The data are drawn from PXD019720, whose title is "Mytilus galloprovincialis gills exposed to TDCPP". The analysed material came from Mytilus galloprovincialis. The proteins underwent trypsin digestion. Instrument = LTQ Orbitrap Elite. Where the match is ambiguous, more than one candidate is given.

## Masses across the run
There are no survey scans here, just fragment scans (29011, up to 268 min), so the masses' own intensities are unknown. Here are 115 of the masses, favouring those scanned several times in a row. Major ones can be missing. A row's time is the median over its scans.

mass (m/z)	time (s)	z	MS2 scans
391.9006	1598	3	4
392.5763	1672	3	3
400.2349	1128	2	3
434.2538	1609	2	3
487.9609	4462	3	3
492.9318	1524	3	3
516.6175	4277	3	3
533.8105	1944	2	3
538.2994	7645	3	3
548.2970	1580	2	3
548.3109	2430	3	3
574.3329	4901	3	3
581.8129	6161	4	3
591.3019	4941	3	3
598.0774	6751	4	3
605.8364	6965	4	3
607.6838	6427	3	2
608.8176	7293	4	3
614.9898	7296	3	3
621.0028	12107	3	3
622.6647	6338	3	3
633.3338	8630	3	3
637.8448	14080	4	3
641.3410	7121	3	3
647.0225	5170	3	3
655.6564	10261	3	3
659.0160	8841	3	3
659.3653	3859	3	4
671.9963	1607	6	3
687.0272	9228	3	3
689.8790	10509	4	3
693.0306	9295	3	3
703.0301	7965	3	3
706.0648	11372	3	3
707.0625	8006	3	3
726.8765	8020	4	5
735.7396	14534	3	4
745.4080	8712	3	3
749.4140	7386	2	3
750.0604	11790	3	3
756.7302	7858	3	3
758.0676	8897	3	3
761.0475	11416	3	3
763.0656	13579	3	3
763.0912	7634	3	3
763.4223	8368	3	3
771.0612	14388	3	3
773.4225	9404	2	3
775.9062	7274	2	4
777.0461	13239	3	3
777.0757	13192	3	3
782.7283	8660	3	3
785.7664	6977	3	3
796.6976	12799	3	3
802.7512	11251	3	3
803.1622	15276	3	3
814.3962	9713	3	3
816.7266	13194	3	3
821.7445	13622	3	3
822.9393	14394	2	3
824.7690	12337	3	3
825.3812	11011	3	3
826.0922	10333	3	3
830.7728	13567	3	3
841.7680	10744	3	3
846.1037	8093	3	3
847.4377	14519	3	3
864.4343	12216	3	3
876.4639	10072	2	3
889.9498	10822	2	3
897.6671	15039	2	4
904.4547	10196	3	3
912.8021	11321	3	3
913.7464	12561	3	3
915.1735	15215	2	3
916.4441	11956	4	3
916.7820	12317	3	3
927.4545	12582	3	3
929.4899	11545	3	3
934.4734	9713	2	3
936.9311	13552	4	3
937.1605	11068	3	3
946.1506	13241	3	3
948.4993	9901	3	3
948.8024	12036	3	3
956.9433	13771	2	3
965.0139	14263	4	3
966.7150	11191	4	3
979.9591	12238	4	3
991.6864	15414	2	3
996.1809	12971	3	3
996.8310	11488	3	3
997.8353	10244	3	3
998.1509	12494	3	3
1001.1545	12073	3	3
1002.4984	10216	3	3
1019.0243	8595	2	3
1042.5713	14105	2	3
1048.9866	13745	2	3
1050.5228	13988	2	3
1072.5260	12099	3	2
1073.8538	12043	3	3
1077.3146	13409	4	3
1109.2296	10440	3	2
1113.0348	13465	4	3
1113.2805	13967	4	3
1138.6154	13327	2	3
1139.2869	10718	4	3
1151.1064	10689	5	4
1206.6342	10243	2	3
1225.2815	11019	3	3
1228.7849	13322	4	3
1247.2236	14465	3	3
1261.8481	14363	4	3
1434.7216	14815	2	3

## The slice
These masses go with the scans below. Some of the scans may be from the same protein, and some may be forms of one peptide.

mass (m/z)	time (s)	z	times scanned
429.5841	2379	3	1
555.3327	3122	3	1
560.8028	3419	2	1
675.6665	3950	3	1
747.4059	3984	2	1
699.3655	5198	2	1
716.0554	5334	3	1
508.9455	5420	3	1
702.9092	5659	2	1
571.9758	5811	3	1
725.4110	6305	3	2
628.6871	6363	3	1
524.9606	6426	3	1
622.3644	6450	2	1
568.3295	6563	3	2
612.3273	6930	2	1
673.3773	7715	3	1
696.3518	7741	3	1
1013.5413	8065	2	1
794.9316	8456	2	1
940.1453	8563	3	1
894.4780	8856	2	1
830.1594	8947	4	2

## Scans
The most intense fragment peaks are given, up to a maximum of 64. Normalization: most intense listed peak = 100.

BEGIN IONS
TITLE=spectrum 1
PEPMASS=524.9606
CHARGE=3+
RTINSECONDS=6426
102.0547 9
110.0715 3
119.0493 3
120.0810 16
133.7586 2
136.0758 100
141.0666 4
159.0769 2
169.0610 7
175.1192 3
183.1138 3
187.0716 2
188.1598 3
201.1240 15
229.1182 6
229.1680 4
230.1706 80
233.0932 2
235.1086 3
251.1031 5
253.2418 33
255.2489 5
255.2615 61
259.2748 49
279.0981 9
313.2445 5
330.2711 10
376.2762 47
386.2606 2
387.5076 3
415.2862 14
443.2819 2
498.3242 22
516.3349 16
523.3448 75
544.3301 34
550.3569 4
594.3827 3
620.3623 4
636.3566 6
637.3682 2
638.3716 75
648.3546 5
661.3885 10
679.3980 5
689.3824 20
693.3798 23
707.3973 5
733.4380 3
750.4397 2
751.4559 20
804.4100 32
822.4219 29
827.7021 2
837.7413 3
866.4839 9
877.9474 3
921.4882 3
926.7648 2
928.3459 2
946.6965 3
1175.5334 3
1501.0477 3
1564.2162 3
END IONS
Sequence: EGK[+229.1629]YDLDFK[+229.1629]
Certainty: 99%
From: Enolase (MGAL_10B060766, A0A8B6C2P9)
Fragment ions:
* 102.0547 = a1
* 120.0810 = Imm-F
* 136.0758 = Imm-Y
* 159.0769 = a2
* 169.0610 = b2-H2O
* 187.0716 = b2
* 201.1240 = int(DL-CO)
* 229.1182 = int(DL)
* 230.1706 = intact tag
* 251.1031 = int(YD-CO)
* 279.0981 = int(YD)
* 376.2762 = y1
* 415.2862 = int(GK[+229.1629])
* 516.3349 = a3
* 523.3448 = y2
* 544.3301 = b3
* 620.3623 = y3-H2O
* 636.3566 = int(K[+229.1629]YD)
* 638.3716 = y3
* 679.3980 = a4
* 689.3824 = b4-H2O
* 693.3798 = int(GK[+229.1629]YD)
* 707.3973 = b4
* 751.4559 = y4
* 804.4100 = b5-H2O
* 822.4219 = b5
* 866.4839 = y5

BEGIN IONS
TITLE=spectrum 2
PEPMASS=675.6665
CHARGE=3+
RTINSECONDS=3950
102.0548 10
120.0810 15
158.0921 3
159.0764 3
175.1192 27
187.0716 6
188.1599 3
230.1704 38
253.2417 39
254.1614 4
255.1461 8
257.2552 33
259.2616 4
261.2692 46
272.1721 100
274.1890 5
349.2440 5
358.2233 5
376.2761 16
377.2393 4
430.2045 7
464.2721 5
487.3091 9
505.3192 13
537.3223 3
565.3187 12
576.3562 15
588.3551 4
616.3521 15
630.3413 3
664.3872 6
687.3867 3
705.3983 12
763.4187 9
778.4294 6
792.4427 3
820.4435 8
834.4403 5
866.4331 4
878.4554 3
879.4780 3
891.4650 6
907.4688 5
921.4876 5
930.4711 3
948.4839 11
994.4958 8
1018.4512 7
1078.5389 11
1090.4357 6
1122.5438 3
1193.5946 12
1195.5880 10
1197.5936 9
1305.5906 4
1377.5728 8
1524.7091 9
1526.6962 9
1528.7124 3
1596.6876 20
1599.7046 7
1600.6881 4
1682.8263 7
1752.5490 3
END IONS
Sequence: [+229.1629]-FSTVGGESGSADSARDPR
Certainty: 99%
From: Catalase (MGAL_10B010952, A0A8B6BJ32)
Fragment ions:
* 102.0548 = Imm-E
* 120.0810 = Imm-F
* 158.0921 = y1-NH3
* 175.1192 = y1
* 230.1704 = intact tag
* 254.1614 = y2-H2O
* 255.1461 = y2-NH3
* 272.1721 = y2
* 349.2440 = a1
* 377.2393 = b1
* 430.2045 = int(DSAR)
* 464.2721 = b2
* 537.3223 = a3
* 565.3187 = b3
* 664.3872 = b4
* 778.4294 = b6
* 879.4780 = a7
* 907.4688 = b7
* 994.4958 = b8

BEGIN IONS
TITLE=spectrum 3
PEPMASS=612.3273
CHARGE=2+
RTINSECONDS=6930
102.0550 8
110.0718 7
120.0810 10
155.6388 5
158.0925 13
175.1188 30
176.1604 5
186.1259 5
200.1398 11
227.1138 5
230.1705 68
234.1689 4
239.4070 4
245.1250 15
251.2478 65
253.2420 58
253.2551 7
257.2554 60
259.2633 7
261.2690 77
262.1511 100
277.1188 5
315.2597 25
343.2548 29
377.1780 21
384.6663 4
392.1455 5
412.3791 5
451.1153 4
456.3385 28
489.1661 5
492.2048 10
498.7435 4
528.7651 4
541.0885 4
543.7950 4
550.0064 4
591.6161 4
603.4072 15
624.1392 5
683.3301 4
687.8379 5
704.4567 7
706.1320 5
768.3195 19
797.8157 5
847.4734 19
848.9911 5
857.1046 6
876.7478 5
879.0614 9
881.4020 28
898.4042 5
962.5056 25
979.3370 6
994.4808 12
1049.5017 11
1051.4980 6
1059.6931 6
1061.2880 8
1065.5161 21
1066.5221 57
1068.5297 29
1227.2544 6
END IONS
Sequence: [+229.1629]-IIFEDDSR
Certainty: 99%
From: phosphoglucomutase (alpha-D-glucose-1,6-bisphosphate-dependent) (MGAL_10B086985, A0A8B6GQR1)
Fragment ions:
* 102.0550 = Imm-E
* 120.0810 = Imm-F
* 158.0925 = y1-NH3
* 175.1188 = y1
* 230.1705 = intact tag
* 245.1250 = y2-NH3
* 262.1511 = y2
* 315.2597 = a1
* 343.2548 = b1
* 377.1780 = y3
* 384.6663 = y6++
* 392.1455 = int(FED)
* 456.3385 = b2
* 492.2048 = y4
* 603.4072 = b3
* 768.3195 = y6
* 847.4734 = b5
* 881.4020 = y7
* 962.5056 = b6

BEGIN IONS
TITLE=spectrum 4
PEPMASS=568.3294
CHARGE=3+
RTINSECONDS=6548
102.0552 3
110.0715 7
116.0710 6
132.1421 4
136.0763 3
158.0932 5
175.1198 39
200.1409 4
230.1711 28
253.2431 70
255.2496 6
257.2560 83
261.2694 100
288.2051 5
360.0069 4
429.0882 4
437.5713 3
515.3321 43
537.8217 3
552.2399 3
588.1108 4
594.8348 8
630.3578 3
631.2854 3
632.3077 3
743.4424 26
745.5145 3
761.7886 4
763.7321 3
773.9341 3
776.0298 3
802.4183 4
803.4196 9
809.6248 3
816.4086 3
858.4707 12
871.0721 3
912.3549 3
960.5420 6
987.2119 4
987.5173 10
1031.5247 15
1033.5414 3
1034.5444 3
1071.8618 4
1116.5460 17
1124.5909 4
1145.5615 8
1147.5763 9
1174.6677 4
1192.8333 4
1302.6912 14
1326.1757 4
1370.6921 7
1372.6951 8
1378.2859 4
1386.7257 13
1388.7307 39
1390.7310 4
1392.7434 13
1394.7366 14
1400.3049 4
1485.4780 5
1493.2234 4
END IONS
Sequence: [+229.1629]-K[+229.1629]EEDIDNILR
Certainty: 99%
From: SEC14-like protein 2 (MGAL_10B039695, A0A8B6CWH3)
Fragment ions:
* 102.0552 = Imm-E
* 158.0932 = y1-NH3
* 175.1198 = y1
* 230.1711 = intact tag
* 288.2051 = y2
* 515.3321 = y4
* 594.8348 = b6++
* 630.3578 = y5
* 743.4424 = y6
* 858.4707 = y7
* 960.5420 = b4
* 987.5173 = y8
* 1116.5460 = y9
* 1302.6912 = b7

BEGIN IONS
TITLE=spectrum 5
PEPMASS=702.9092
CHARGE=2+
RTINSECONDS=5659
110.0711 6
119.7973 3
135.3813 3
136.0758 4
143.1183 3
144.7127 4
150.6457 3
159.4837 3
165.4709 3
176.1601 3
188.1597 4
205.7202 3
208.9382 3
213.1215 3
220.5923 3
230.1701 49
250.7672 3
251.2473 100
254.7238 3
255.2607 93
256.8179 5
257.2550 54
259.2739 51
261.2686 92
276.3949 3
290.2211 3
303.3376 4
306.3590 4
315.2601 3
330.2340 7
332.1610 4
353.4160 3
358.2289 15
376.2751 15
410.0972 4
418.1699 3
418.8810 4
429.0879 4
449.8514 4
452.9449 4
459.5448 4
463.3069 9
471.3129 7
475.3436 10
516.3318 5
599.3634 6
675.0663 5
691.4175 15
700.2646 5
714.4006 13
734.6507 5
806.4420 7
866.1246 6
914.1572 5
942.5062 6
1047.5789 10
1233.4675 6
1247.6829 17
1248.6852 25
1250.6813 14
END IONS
Sequence: [+229.1629]-QIQN[+0.9840]LDSK[+229.1629]
Certainty: 75%
From: Rootletin (MGAL_10B000947, A0A8B6DRF6), if the peptide is right
Fragment ions:
* 230.1701 = intact tag
* 330.2340 = a1
* 358.2289 = b1
* 376.2751 = y1
* 463.3069 = y2
* 471.3129 = b2
* 599.3634 = b3
* 691.4175 = y4
* 714.4006 = b4
* 806.4420 = y5
* 942.5062 = b6
* 1047.5789 = y7

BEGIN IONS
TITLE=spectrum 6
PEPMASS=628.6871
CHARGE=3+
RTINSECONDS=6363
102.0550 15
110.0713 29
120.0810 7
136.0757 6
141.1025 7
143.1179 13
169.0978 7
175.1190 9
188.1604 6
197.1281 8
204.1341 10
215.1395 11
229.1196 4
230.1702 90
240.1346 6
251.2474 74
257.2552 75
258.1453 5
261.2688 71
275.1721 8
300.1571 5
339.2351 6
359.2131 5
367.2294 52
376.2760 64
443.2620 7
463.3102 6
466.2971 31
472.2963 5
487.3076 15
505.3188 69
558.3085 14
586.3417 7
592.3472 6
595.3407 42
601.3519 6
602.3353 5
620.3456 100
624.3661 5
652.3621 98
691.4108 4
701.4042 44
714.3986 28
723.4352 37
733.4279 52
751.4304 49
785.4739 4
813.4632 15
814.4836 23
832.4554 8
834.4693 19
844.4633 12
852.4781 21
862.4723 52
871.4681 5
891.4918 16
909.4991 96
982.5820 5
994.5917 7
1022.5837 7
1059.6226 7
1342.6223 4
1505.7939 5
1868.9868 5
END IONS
Sequence: [+229.1629]-HVEGVTGIELDEK[+229.1629]
Certainty: 99%
From: Fragile X mental retardation protein (MGAL_10B073588, A0A8B6G7G7)
Fragment ions:
* 102.0550 = Imm-E
* 110.0713 = Imm-H
* 229.1196 = int(VE)
* 230.1702 = intact tag
* 240.1346 = int(GVT-H2O)
* 258.1453 = int(GVT)
* 300.1571 = int(GIE)
* 339.2351 = a1
* 367.2294 = b1
* 376.2760 = y1
* 466.2971 = b2
* 487.3076 = y2-H2O
* 505.3188 = y2
* 558.3085 = y8-H2O++
* 595.3407 = b3
* 602.3353 = y3-H2O
* 620.3456 = y3
* 624.3661 = a4
* 652.3621 = b4
* 723.4352 = a5
* 733.4279 = y4
* 751.4304 = b5
* 834.4693 = b6-H2O
* 844.4633 = y5-H2O
* 852.4781 = b6
* 862.4723 = y5
* 891.4918 = b7-H2O
* 909.4991 = b7
* 994.5917 = a8
* 1022.5837 = b8

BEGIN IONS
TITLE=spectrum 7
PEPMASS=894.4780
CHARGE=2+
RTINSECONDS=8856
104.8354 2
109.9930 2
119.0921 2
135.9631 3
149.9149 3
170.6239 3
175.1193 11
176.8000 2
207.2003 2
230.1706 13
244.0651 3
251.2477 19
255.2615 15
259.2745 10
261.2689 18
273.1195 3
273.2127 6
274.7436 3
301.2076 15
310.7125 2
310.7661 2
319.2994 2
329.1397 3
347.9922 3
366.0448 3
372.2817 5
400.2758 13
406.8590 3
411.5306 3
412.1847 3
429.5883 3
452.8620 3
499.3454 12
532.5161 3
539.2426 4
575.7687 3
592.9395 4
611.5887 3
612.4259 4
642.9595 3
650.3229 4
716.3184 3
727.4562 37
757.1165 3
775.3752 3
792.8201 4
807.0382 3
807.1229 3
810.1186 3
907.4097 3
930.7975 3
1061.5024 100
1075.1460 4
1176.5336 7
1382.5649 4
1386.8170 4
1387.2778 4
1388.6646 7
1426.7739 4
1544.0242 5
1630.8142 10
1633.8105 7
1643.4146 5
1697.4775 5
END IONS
Sequence: [+229.1629]-AVVLDPANEFNVDR
Certainty: 99%
From: Cilia- and flagella-associated protein 206 (MGAL_10B006720, A0A8B6GA24)
Fragment ions:
* 175.1193 = y1
* 230.1706 = intact tag
* 273.1195 = y2-NH3
* 273.2127 = a1
* 301.2076 = b1
* 372.2817 = a2
* 400.2758 = b2
* 412.1847 = int(PANE)
* 499.3454 = b3
* 612.4259 = b4
* 650.3229 = y5
* 727.4562 = b5
* 1061.5024 = y9
* 1176.5336 = y10

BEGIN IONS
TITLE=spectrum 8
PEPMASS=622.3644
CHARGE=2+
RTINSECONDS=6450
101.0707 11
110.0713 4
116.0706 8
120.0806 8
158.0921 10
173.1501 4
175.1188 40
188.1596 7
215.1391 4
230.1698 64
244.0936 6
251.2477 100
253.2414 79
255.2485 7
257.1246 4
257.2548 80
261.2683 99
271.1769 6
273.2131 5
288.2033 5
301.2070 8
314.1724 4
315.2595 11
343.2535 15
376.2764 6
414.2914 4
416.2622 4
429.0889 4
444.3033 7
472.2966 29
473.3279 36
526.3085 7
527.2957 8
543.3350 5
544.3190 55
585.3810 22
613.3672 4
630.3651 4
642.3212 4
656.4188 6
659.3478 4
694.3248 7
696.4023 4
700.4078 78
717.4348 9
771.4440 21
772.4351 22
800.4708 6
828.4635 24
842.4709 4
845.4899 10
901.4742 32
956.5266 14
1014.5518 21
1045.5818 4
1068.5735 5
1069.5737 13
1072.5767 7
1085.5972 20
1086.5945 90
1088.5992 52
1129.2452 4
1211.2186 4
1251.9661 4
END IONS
Sequence: [+229.1629]-LEIDQQLR
Certainty: 99%
From: Fragile X mental retardation protein (MGAL_10B073588, A0A8B6G7G7)
Fragment ions:
* 101.0707 = Imm-Q
* 158.0921 = y1-NH3
* 175.1188 = y1
* 230.1698 = intact tag
* 271.1769 = y2-NH3
* 288.2033 = y2
* 315.2595 = a1
* 343.2535 = b1
* 416.2622 = y3
* 444.3033 = a2
* 472.2966 = b2
* 526.3085 = y4-H2O
* 527.2957 = y4-NH3
* 544.3190 = y4
* 585.3810 = b3
* 642.3212 = y5-NH3
* 659.3478 = y5
* 700.4078 = b4
* 772.4351 = y6
* 800.4708 = a5
* 828.4635 = b5
* 901.4742 = y7
* 956.5266 = b6

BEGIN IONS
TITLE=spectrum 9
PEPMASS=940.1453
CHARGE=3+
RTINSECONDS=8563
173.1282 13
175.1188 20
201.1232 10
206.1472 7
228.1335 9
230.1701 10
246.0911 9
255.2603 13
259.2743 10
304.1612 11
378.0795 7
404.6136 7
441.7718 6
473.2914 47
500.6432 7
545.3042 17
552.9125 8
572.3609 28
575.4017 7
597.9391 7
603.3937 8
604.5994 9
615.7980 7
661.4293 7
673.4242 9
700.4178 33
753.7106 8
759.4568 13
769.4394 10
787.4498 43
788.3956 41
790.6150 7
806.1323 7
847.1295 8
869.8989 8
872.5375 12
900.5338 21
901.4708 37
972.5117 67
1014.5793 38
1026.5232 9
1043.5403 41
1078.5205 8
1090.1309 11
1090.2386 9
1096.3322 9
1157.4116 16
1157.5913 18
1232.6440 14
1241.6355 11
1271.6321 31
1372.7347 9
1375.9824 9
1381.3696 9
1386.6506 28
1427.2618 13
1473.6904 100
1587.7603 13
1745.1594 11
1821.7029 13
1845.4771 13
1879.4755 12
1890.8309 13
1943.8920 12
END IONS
Sequence: DK[+229.1629]VQSLNMSLSDNNAALNELQER
Certainty: 99%
From: Rootletin (MGAL_10B000947, A0A8B6DRF6)
Fragment ions:
* 173.1282 = int(SL-CO)
* 175.1188 = y1
* 201.1232 = int(SL)
* 228.1335 = int(VQ)
* 230.1701 = intact tag
* 246.0911 = int(NM)
* 304.1612 = y2
* 473.2914 = b2
* 545.3042 = y4
* 572.3609 = b3
* 700.4178 = b4
* 759.4568 = a5
* 769.4394 = b5-H2O
* 787.4498 = b5
* 788.3956 = y6
* 872.5375 = a6
* 900.5338 = b6
* 901.4708 = y7
* 972.5117 = y8
* 1014.5793 = b7
* 1026.5232 = y9-NH3
* 1043.5403 = y9
* 1157.5913 = y10
* 1232.6440 = b9
* 1271.6321 = y11
* 1386.6506 = y12
* 1473.6904 = y13

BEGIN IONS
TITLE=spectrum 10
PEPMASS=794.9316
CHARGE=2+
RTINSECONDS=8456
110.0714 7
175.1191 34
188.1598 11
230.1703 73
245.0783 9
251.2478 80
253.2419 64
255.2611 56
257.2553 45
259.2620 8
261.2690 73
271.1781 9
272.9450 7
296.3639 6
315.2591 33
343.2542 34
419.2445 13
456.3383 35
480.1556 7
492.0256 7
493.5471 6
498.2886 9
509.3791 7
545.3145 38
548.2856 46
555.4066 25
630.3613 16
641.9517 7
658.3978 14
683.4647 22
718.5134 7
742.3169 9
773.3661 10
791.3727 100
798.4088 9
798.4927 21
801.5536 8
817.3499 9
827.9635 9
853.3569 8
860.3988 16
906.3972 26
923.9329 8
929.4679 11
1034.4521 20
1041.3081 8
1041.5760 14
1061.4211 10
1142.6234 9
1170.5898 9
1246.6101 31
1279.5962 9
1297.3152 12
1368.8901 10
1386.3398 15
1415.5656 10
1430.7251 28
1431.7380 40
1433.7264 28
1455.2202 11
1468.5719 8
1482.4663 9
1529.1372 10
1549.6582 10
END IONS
Sequence: [+229.1629]-LLVQN[+0.9840]QDEMLR
Certainty: 99%
From: ADP/ATP translocase (MGAL_10B012675, A0A8B6GV47)
Fragment ions:
* 175.1191 = y1
* 230.1703 = intact tag
* 271.1781 = y2-NH3
* 315.2591 = a1
* 343.2542 = b1
* 419.2445 = y3
* 456.3383 = b2
* 548.2856 = y4
* 555.4066 = b3
* 683.4647 = b4
* 773.3661 = y6-H2O
* 791.3727 = y6
* 798.4927 = b5
* 906.3972 = y7
* 1034.4521 = y8
* 1041.5760 = b7
* 1246.6101 = y10

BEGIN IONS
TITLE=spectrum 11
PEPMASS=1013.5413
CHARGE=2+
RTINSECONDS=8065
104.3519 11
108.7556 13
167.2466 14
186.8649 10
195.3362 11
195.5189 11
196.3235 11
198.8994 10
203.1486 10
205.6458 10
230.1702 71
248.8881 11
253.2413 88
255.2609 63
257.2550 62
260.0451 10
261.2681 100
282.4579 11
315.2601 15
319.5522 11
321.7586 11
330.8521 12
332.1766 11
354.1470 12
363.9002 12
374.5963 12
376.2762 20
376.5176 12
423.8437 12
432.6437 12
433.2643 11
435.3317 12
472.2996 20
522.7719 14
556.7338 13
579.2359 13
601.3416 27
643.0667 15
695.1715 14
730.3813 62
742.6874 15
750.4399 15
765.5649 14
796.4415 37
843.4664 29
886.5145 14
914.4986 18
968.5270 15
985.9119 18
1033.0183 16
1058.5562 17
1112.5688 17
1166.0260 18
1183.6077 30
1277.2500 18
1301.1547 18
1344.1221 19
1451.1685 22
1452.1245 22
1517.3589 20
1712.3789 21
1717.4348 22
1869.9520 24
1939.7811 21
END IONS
Sequence: [+229.1629]-IEEELAGSATYAGEK[+229.1629]
Certainty: 99%
From: Enolase (MGAL_10B060766, A0A8B6C2P9)
Fragment ions:
* 230.1702 = intact tag
* 315.2601 = a1
* 376.2762 = y1
* 472.2996 = b2
* 601.3416 = b3
* 730.3813 = b4
* 796.4415 = y5
* 843.4664 = b5
* 886.5145 = a6
* 914.4986 = b6
* 968.5270 = y7
* 1058.5562 = b8
* 1112.5688 = y9
* 1183.6077 = y10

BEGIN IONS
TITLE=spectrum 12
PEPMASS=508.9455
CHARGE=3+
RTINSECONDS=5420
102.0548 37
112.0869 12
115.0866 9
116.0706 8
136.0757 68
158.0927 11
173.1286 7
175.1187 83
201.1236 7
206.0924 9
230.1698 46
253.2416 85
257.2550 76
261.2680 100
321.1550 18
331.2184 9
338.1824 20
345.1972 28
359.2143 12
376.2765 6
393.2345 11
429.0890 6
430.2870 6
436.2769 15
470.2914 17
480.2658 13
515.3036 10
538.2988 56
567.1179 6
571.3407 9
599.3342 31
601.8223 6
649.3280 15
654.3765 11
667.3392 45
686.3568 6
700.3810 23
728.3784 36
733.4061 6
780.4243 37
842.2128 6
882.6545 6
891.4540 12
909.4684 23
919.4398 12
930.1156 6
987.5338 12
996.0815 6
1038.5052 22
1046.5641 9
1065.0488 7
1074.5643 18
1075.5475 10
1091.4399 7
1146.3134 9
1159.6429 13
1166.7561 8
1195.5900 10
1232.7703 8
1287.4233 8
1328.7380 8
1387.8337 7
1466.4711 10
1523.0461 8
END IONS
Sequence: [+229.1629]-TREELESLYR
Certainty: 99%
From: Cilia- and flagella-associated protein 206 (MGAL_10B006720, A0A8B6GA24)
Fragment ions:
* 102.0548 = Imm-E
* 112.0869 = Imm-R-NH3
* 136.0757 = Imm-Y
* 158.0927 = y1-NH3
* 173.1286 = int(SL-CO)
* 175.1187 = y1
* 201.1236 = int(SL)
* 230.1698 = intact tag
* 321.1550 = y2-NH3
* 331.2184 = b1
* 338.1824 = y2
* 470.2914 = b2-NH3
* 538.2988 = y4
* 599.3342 = b3-NH3
* 649.3280 = y5-H2O
* 667.3392 = y5
* 728.3784 = b4-NH3
* 780.4243 = y6
* 891.4540 = y7-H2O
* 909.4684 = y7
* 987.5338 = b6
* 1038.5052 = y8
* 1046.5641 = a7
* 1074.5643 = b7

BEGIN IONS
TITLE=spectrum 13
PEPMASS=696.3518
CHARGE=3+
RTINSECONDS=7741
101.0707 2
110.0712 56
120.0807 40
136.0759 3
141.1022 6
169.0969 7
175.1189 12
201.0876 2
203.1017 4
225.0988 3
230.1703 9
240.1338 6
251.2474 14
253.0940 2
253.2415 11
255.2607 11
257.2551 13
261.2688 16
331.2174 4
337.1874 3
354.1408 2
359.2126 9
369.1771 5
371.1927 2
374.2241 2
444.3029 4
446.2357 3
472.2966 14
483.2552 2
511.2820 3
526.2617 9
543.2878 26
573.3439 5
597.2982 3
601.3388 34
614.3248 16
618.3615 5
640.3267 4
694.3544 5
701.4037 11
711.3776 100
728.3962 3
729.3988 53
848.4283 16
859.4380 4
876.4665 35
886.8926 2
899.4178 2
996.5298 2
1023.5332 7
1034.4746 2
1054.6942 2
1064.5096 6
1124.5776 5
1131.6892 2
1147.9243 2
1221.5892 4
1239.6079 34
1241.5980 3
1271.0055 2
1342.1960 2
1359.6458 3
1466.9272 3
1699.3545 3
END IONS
Sequence: [+229.1629]-EIEQFFTDHPAPAAER
Certainty: 99%
From: Aminopeptidase (MGAL_10B019629, A0A8B6D196)
Fragment ions:
* 101.0707 = Imm-Q
* 110.0712 = Imm-H
* 120.0807 = Imm-F
* 141.1022 = int(PA-CO)
* 169.0969 = int(PA)
* 175.1189 = y1
* 201.0876 = int(AE)
* 225.0988 = int(DH-CO)
* 230.1703 = intact tag
* 240.1338 = int(APA)
* 253.0940 = int(DH)
* 331.2174 = a1
* 337.1874 = int(PAPA)
* 354.1408 = int(TDH)
* 359.2126 = b1
* 369.1771 = int(PAAE)
* 371.1927 = int(IEQ)
* 444.3029 = a2
* 446.2357 = y4
* 472.2966 = b2
* 526.2617 = y5-NH3
* 543.2878 = y5
* 573.3439 = a3
* 597.2982 = y6-NH3
* 601.3388 = b3
* 614.3248 = y6
* 694.3544 = y7-NH3
* 701.4037 = a4
* 711.3776 = y7
* 729.3988 = b4
* 848.4283 = y8
* 859.4380 = b5-NH3
* 876.4665 = b5
* 1023.5332 = b6
* 1064.5096 = y10
* 1124.5776 = b7
* 1221.5892 = b8-H2O
* 1239.6079 = b8
* 1359.6458 = b9-NH3

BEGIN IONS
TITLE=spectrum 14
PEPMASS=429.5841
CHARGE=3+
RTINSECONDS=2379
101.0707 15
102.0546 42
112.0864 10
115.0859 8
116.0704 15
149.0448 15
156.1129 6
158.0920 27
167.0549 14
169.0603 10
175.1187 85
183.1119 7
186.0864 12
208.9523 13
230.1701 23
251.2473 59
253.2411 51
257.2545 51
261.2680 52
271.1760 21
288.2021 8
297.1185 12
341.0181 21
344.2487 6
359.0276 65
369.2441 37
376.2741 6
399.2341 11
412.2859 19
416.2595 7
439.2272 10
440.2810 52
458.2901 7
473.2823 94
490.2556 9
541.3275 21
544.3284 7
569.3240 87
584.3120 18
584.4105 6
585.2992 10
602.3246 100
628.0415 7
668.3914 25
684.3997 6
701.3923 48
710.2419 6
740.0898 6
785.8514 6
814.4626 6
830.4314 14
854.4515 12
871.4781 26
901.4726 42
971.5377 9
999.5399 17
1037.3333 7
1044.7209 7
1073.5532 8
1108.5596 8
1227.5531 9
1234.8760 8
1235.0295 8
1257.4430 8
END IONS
Sequence: [+229.1629]-RAEVEGQLR
Certainty: 99%
From: Rootletin (MGAL_10B000947, A0A8B6DRF6)
Fragment ions:
* 101.0707 = Imm-Q
* 102.0546 = Imm-E
* 112.0864 = Imm-R-NH3
* 158.0920 = y1-NH3
* 175.1187 = y1
* 186.0864 = int(GQ)
* 230.1701 = intact tag
* 271.1760 = y2-NH3
* 288.2021 = y2
* 399.2341 = y3-NH3
* 416.2595 = y3
* 440.2810 = b2-NH3
* 473.2823 = y4
* 569.3240 = b3-NH3
* 584.3120 = y5-H2O
* 585.2992 = y5-NH3
* 602.3246 = y5
* 668.3914 = b4-NH3
* 701.3923 = y6
* 814.4626 = b5
* 830.4314 = y7
* 854.4515 = b6-NH3
* 871.4781 = b6
* 901.4726 = y8
* 999.5399 = b7

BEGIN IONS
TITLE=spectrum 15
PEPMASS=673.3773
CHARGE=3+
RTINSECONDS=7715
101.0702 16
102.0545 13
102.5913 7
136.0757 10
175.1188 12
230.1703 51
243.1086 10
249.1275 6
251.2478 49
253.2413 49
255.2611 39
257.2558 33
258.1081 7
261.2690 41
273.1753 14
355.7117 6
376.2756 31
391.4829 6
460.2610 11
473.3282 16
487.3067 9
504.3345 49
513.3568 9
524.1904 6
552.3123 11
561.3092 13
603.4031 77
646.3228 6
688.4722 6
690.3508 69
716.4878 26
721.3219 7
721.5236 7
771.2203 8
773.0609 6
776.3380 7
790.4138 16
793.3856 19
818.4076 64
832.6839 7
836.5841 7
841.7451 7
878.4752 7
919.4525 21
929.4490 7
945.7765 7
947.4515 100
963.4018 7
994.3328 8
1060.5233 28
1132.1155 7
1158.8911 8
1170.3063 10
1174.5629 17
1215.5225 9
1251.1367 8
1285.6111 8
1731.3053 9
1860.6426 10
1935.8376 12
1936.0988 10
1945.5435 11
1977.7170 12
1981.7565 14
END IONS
Sequence: [+229.1629]-TETEQELNQIVQK[+229.1629]
Certainty: 99%
From: Rootletin (MGAL_10B000947, A0A8B6DRF6)
Fragment ions:
* 101.0702 = Imm-Q
* 102.0545 = Imm-E
* 230.1703 = intact tag
* 243.1086 = int(NQ)
* 258.1081 = int(EQ)
* 376.2756 = y1
* 460.2610 = b2
* 487.3067 = y2-NH3
* 504.3345 = y2
* 561.3092 = b3
* 603.4031 = y3
* 690.3508 = b4
* 716.4878 = y4
* 790.4138 = a5
* 818.4076 = b5
* 919.4525 = a6
* 929.4490 = b6-H2O
* 947.4515 = b6
* 1285.6111 = b9-NH3

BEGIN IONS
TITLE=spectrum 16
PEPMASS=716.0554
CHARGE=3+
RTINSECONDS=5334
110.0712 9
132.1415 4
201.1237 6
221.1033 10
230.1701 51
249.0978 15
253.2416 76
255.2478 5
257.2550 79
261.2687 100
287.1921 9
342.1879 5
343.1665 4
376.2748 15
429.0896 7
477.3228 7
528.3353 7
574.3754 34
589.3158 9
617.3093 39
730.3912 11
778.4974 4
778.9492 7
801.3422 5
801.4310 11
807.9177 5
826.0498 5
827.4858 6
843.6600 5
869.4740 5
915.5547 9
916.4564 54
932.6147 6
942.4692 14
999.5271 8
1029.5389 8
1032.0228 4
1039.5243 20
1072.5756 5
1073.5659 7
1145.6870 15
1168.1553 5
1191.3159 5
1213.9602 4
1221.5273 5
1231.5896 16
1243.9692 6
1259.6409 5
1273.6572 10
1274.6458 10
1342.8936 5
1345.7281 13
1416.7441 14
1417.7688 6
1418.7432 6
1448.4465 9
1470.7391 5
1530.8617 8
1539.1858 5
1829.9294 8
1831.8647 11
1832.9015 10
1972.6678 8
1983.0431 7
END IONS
Sequence: [+229.1629]-GNSEIADLSDANRPTK[+229.1629]
Certainty: 99%
From: Mitochondria-eating protein C-terminal domain-containing protein (MGAL_10B041261, A0A8B6BPI8)
Fragment ions:
* 230.1701 = intact tag
* 287.1921 = b1
* 342.1879 = int(ANR)
* 376.2748 = y1
* 477.3228 = y2
* 574.3754 = y3
* 589.3158 = a4
* 617.3093 = b4
* 730.3912 = b5
* 801.4310 = b6
* 827.4858 = y5-NH3
* 915.5547 = y6
* 916.4564 = b7
* 1029.5389 = b8
* 1231.5896 = b10
* 1345.7281 = y10

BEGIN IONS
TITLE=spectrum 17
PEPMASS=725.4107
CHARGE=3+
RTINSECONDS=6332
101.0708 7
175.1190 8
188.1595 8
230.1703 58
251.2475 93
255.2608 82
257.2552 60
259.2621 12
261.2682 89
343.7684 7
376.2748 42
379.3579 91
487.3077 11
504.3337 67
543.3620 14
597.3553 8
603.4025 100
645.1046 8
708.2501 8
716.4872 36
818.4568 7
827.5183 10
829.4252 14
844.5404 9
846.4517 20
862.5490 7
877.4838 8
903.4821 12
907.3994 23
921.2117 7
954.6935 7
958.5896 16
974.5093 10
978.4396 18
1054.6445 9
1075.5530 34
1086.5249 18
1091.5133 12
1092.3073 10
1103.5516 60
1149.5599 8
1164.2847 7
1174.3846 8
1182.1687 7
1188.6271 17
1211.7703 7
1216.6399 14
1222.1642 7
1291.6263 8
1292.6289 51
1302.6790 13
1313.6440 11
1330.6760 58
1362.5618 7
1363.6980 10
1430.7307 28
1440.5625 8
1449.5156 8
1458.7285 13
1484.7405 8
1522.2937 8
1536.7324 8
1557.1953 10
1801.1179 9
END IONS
Relative to scan 15, the neutral mass is about 156.10 Da heavier. Recurring here: scan 15's y1, y2, y3 and y4. Moved by the same mass: scan 15's b4 to 846.4517 (b5 here), b5 to 974.5093 (b6 here), b6 to 1103.5516 (b7 here).
Sequence: [+229.1629]-RTETEQELNQIVQK[+229.1629]
Certainty: 99%
From: Rootletin (MGAL_10B000947, A0A8B6DRF6)
Fragment ions:
* 101.0708 = Imm-Q
* 230.1703 = intact tag
* 376.2748 = y1
* 487.3077 = y2-NH3
* 504.3337 = y2
* 603.4025 = y3
* 716.4872 = y4
* 818.4568 = a5
* 827.5183 = y5-NH3
* 829.4252 = b5-NH3
* 844.5404 = y5
* 846.4517 = b5
* 958.5896 = y6
* 974.5093 = b6
* 1054.6445 = y7-NH3
* 1075.5530 = a7
* 1086.5249 = b7-NH3
* 1103.5516 = b7
* 1216.6399 = b8
* 1302.6790 = a9
* 1313.6440 = b9-NH3
* 1330.6760 = b9
* 1458.7285 = b10

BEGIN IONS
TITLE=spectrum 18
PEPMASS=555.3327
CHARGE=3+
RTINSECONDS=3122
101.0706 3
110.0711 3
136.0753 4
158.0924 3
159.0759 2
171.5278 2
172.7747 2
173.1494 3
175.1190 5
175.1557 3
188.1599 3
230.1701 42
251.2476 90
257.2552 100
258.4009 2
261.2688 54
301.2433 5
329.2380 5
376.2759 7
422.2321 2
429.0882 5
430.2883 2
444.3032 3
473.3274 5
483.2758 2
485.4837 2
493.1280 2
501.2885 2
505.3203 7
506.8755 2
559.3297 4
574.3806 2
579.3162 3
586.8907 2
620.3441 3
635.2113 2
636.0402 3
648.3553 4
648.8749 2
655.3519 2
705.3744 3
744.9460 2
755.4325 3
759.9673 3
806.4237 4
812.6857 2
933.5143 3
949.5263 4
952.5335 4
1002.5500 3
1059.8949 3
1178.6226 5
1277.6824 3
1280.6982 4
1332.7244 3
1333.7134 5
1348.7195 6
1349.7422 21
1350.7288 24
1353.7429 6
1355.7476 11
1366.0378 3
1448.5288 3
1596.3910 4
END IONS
Sequence: [+229.1629]-VTEK[+229.1629]QDEK[+229.1629]
Certainty: 90%
From: Aminopeptidase (MGAL_10B019629, A0A8B6D196)
Fragment ions:
* 101.0706 = Imm-Q
* 230.1701 = intact tag
* 301.2433 = a1
* 329.2380 = b1
* 376.2759 = y1
* 430.2883 = b2
* 505.3203 = y2
* 559.3297 = b3
* 620.3441 = y3

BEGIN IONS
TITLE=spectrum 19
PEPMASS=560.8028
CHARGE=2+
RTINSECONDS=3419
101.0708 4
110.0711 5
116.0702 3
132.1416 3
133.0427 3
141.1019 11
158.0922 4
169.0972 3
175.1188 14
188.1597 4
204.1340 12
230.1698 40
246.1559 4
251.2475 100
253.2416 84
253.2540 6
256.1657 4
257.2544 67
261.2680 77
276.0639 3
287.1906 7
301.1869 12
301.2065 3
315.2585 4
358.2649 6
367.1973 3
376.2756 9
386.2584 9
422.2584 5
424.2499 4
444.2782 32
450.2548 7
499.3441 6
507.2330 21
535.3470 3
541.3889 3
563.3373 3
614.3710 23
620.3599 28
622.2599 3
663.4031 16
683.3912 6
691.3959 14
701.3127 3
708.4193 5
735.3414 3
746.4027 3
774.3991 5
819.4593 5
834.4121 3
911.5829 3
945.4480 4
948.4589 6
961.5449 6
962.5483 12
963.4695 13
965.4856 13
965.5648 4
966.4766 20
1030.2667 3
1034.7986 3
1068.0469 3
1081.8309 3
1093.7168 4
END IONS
Sequence: [+229.1629]-GVIDC[+57.0215]TAR
Certainty: 90%
From: ADP/ATP translocase (MGAL_10B012675, A0A8B6GV47)
Fragment ions:
* 133.0427 = Imm-C(cam)
* 158.0922 = y1-NH3
* 175.1188 = y1
* 230.1698 = intact tag
* 246.1559 = y2
* 287.1906 = b1
* 358.2649 = a2
* 386.2584 = b2
* 499.3441 = b3
* 507.2330 = y4
* 614.3710 = b4
* 622.2599 = y5
* 735.3414 = y6
* 746.4027 = a5
* 774.3991 = b5
* 834.4121 = y7

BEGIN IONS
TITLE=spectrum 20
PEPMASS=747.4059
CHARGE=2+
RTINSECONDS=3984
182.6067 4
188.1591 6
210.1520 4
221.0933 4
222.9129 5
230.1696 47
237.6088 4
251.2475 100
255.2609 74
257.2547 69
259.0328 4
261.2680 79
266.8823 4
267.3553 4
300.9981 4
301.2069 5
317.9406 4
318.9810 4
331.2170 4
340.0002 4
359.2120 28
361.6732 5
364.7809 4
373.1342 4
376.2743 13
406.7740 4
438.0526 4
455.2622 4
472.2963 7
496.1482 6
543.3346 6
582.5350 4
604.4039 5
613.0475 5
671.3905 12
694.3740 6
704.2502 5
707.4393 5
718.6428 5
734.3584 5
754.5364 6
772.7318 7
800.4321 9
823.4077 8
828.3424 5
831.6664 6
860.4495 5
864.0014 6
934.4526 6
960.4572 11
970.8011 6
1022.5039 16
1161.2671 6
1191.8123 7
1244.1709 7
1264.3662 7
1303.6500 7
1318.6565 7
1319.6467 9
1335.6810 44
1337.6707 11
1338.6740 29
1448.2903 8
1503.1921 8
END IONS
Sequence: [+229.1629]-EIAQEC[+57.0215]ASK[+229.1629]
Certainty: 99%
From: Cilia- and flagella-associated protein 206 (MGAL_10B006720, A0A8B6GA24)
Fragment ions:
* 230.1696 = intact tag
* 331.2170 = a1
* 359.2120 = b1
* 376.2743 = y1
* 472.2963 = b2
* 543.3346 = b3
* 671.3905 = b4
* 694.3740 = y4
* 800.4321 = b5
* 823.4077 = y5
* 934.4526 = y6-NH3
* 960.4572 = b6
* 1022.5039 = y7

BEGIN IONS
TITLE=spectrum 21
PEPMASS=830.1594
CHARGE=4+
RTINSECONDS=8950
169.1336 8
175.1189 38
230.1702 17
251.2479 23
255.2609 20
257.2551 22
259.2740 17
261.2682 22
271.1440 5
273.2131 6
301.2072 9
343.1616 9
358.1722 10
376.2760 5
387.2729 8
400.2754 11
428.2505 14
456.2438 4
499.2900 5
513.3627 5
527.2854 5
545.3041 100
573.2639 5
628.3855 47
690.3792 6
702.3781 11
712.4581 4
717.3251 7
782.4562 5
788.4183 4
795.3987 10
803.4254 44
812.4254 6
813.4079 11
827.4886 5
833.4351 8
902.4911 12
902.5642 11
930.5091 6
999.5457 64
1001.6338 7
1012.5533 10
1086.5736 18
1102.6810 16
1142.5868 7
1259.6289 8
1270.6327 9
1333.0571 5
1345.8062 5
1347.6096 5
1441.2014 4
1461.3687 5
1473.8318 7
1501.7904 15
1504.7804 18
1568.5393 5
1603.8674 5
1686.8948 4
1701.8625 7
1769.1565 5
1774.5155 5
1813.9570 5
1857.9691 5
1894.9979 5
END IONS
Sequence: [+229.1629]-RK[+229.1629]GDDWYMYDDDNVSPVTAEDVLR
Certainty: 90%
From: ubiquitinyl hydrolase 1 (MGAL_10B033904, A0A8B6DDL3)
Fragment ions:
* 175.1189 = y1
* 230.1702 = intact tag
* 387.2729 = y3
* 690.3792 = b7++
* 702.3781 = y6
* 803.4254 = y7
* 902.4911 = y8
* 999.5457 = y9
* 1086.5736 = y10
Probably mixed in: [+229.1629]-AVLDPGTEEEITVAEAVK[+229.1629]R (3+, m/z 829.14): b2 400.2754, b3 513.3627, b4 628.3855, b6 782.4562, y6 902.5642, y7 1001.6338, b8 1012.5533, y8 1102.6810, b10 1270.6327

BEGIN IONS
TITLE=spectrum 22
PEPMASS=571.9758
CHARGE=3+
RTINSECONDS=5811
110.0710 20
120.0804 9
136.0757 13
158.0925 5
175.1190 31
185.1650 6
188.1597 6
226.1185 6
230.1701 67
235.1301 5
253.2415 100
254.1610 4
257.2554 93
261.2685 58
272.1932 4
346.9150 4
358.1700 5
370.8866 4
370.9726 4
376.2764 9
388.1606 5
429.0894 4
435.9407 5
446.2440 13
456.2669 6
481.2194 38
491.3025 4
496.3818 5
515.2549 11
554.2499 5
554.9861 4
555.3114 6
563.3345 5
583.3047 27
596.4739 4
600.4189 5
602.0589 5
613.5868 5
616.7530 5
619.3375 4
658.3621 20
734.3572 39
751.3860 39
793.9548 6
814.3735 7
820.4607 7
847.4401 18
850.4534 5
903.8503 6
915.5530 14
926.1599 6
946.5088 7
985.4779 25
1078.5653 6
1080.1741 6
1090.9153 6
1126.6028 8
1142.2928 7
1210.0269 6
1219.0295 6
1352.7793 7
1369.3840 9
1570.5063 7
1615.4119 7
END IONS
Sequence: [+229.1629]-PEYDLVPRPQDR
Certainty: 99%
From: NADH dehydrogenase [ubiquinone] 1 alpha subcomplex subunit 11 (MGAL_10B031310, A0A8B6EXL9)
Fragment ions:
* 136.0757 = Imm-Y
* 158.0925 = y1-NH3
* 175.1190 = y1
* 230.1701 = intact tag
* 456.2669 = b2
* 515.2549 = y4
* 734.3572 = b4
* 751.3860 = y6-NH3
* 847.4401 = b5
* 850.4534 = y7-NH3
* 946.5088 = b6
* 1078.5653 = y9-NH3

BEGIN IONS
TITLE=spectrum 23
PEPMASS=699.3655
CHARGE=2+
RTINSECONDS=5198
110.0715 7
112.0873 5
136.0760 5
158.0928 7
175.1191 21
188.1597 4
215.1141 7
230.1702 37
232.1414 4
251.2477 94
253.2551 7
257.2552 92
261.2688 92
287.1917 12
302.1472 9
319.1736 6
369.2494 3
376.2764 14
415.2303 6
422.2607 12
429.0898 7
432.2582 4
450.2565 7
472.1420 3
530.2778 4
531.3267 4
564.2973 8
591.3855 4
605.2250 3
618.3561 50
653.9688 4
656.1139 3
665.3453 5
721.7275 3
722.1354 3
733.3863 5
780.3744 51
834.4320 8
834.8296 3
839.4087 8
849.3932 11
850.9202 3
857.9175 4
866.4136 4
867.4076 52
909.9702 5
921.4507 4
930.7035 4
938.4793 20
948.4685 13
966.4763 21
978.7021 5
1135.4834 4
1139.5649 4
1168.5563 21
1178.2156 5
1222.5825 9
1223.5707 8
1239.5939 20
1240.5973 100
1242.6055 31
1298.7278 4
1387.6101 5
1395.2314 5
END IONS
Sequence: [+229.1629]-GYNTDSVLSGR
Certainty: 99%
From: Fragile X mental retardation protein (MGAL_10B073588, A0A8B6G7G7)
Fragment ions:
* 112.0873 = Imm-R-NH3
* 136.0760 = Imm-Y
* 158.0928 = y1-NH3
* 175.1191 = y1
* 215.1141 = y2-NH3
* 230.1702 = intact tag
* 232.1414 = y2
* 287.1917 = b1
* 302.1472 = y3-NH3
* 319.1736 = y3
* 415.2303 = y4-NH3
* 422.2607 = a2
* 432.2582 = y4
* 450.2565 = b2
* 531.3267 = y5
* 564.2973 = b3
* 618.3561 = y6
* 665.3453 = b4
* 733.3863 = y7
* 780.3744 = b5
* 834.4320 = y8
* 839.4087 = a6
* 849.3932 = b6-H2O
* 867.4076 = b6
* 938.4793 = a7
* 948.4685 = y9
* 966.4763 = b7

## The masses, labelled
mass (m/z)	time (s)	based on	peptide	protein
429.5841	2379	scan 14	[+229.1629]-RAEVEGQLR	Rootletin (A0A8B6DRF6)
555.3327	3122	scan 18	[+229.1629]-VTEK[+229.1629]QDEK[+229.1629]	Aminopeptidase (A0A8B6D196)
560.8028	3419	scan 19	[+229.1629]-GVIDC[+57.0215]TAR	ADP/ATP translocase (A0A8B6GV47)
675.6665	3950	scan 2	[+229.1629]-FSTVGGESGSADSARDPR	Catalase (A0A8B6BJ32)
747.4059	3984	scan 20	[+229.1629]-EIAQEC[+57.0215]ASK[+229.1629]	Cilia- and flagella-associated protein 206 (A0A8B6GA24)
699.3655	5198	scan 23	[+229.1629]-GYNTDSVLSGR	Fragile X mental retardation protein (A0A8B6G7G7)
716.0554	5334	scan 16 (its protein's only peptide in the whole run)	[+229.1629]-GNSEIADLSDANRPTK[+229.1629]	Mitochondria-eating protein C-terminal domain-containing protein (A0A8B6BPI8) (rests on one peptide)
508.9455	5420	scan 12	[+229.1629]-TREELESLYR	Cilia- and flagella-associated protein 206 (A0A8B6GA24)
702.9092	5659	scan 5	[+229.1629]-QIQN[+0.9840]LDSK[+229.1629] (uncertain)	Rootletin (A0A8B6DRF6), if the peptide is right
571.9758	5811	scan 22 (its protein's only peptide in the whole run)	[+229.1629]-PEYDLVPRPQDR	NADH dehydrogenase [ubiquinone] 1 alpha subcomplex subunit 11 (A0A8B6EXL9) (rests on one peptide)
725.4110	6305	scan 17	[+229.1629]-RTETEQELNQIVQK[+229.1629]	Rootletin (A0A8B6DRF6)
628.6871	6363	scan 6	[+229.1629]-HVEGVTGIELDEK[+229.1629]	Fragile X mental retardation protein (A0A8B6G7G7)
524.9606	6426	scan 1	EGK[+229.1629]YDLDFK[+229.1629]	Enolase (A0A8B6C2P9)
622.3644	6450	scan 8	[+229.1629]-LEIDQQLR	Fragile X mental retardation protein (A0A8B6G7G7)
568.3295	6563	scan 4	[+229.1629]-K[+229.1629]EEDIDNILR	SEC14-like protein 2 (A0A8B6CWH3)
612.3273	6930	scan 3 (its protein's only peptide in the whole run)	[+229.1629]-IIFEDDSR	phosphoglucomutase (alpha-D-glucose-1,6-bisphosphate-dependent) (A0A8B6GQR1) (rests on one peptide)
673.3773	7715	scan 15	[+229.1629]-TETEQELNQIVQK[+229.1629]	Rootletin (A0A8B6DRF6)
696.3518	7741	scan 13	[+229.1629]-EIEQFFTDHPAPAAER	Aminopeptidase (A0A8B6D196)
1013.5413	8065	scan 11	[+229.1629]-IEEELAGSATYAGEK[+229.1629]	Enolase (A0A8B6C2P9)
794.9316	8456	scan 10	[+229.1629]-LLVQN[+0.9840]QDEMLR	ADP/ATP translocase (A0A8B6GV47)
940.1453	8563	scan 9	DK[+229.1629]VQSLNMSLSDNNAALNELQER	Rootletin (A0A8B6DRF6)
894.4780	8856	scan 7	[+229.1629]-AVVLDPANEFNVDR	Cilia- and flagella-associated protein 206 (A0A8B6GA24)
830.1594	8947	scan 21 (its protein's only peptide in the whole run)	[+229.1629]-RK[+229.1629]GDDWYMYDDDNVSPVTAEDVLR	ubiquitinyl hydrolase 1 (A0A8B6DDL3) (rests on one peptide)

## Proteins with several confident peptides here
- Scans 1 and 11: 2 peptides of Enolase (MGAL_10B060766, A0A8B6C2P9). These scans cover residues 254-262 and 414-428 of its 433 residues.
- Scans 6, 8 and 23: 3 peptides of Fragile X mental retardation protein (MGAL_10B073588, A0A8B6G7G7). These scans cover residues 247-259, 376-383 and 462-472 of its 681 residues.
- Scans 7, 12 and 20: 3 peptides of Cilia- and flagella-associated protein 206 (MGAL_10B006720, A0A8B6GA24). These scans cover residues 16-24, 39-52 and 123-132 of its 622 residues.
- Scans 9, 14, 15 and 17: 4 peptides of Rootletin (MGAL_10B000947, A0A8B6DRF6). These scans cover residues 55-77, 134-142 and 151-164 of its 210 residues. Scan 5 may belong here too.
- Scans 10 and 19: 2 peptides of ADP/ATP translocase (MGAL_10B012675, A0A8B6GV47). These scans cover residues 33-43 and 53-60 of its 303 residues.
- Scans 13 and 18: 2 peptides of Aminopeptidase (MGAL_10B019629, A0A8B6D196). These scans cover residues 535-542 and 892-907 of its 939 residues.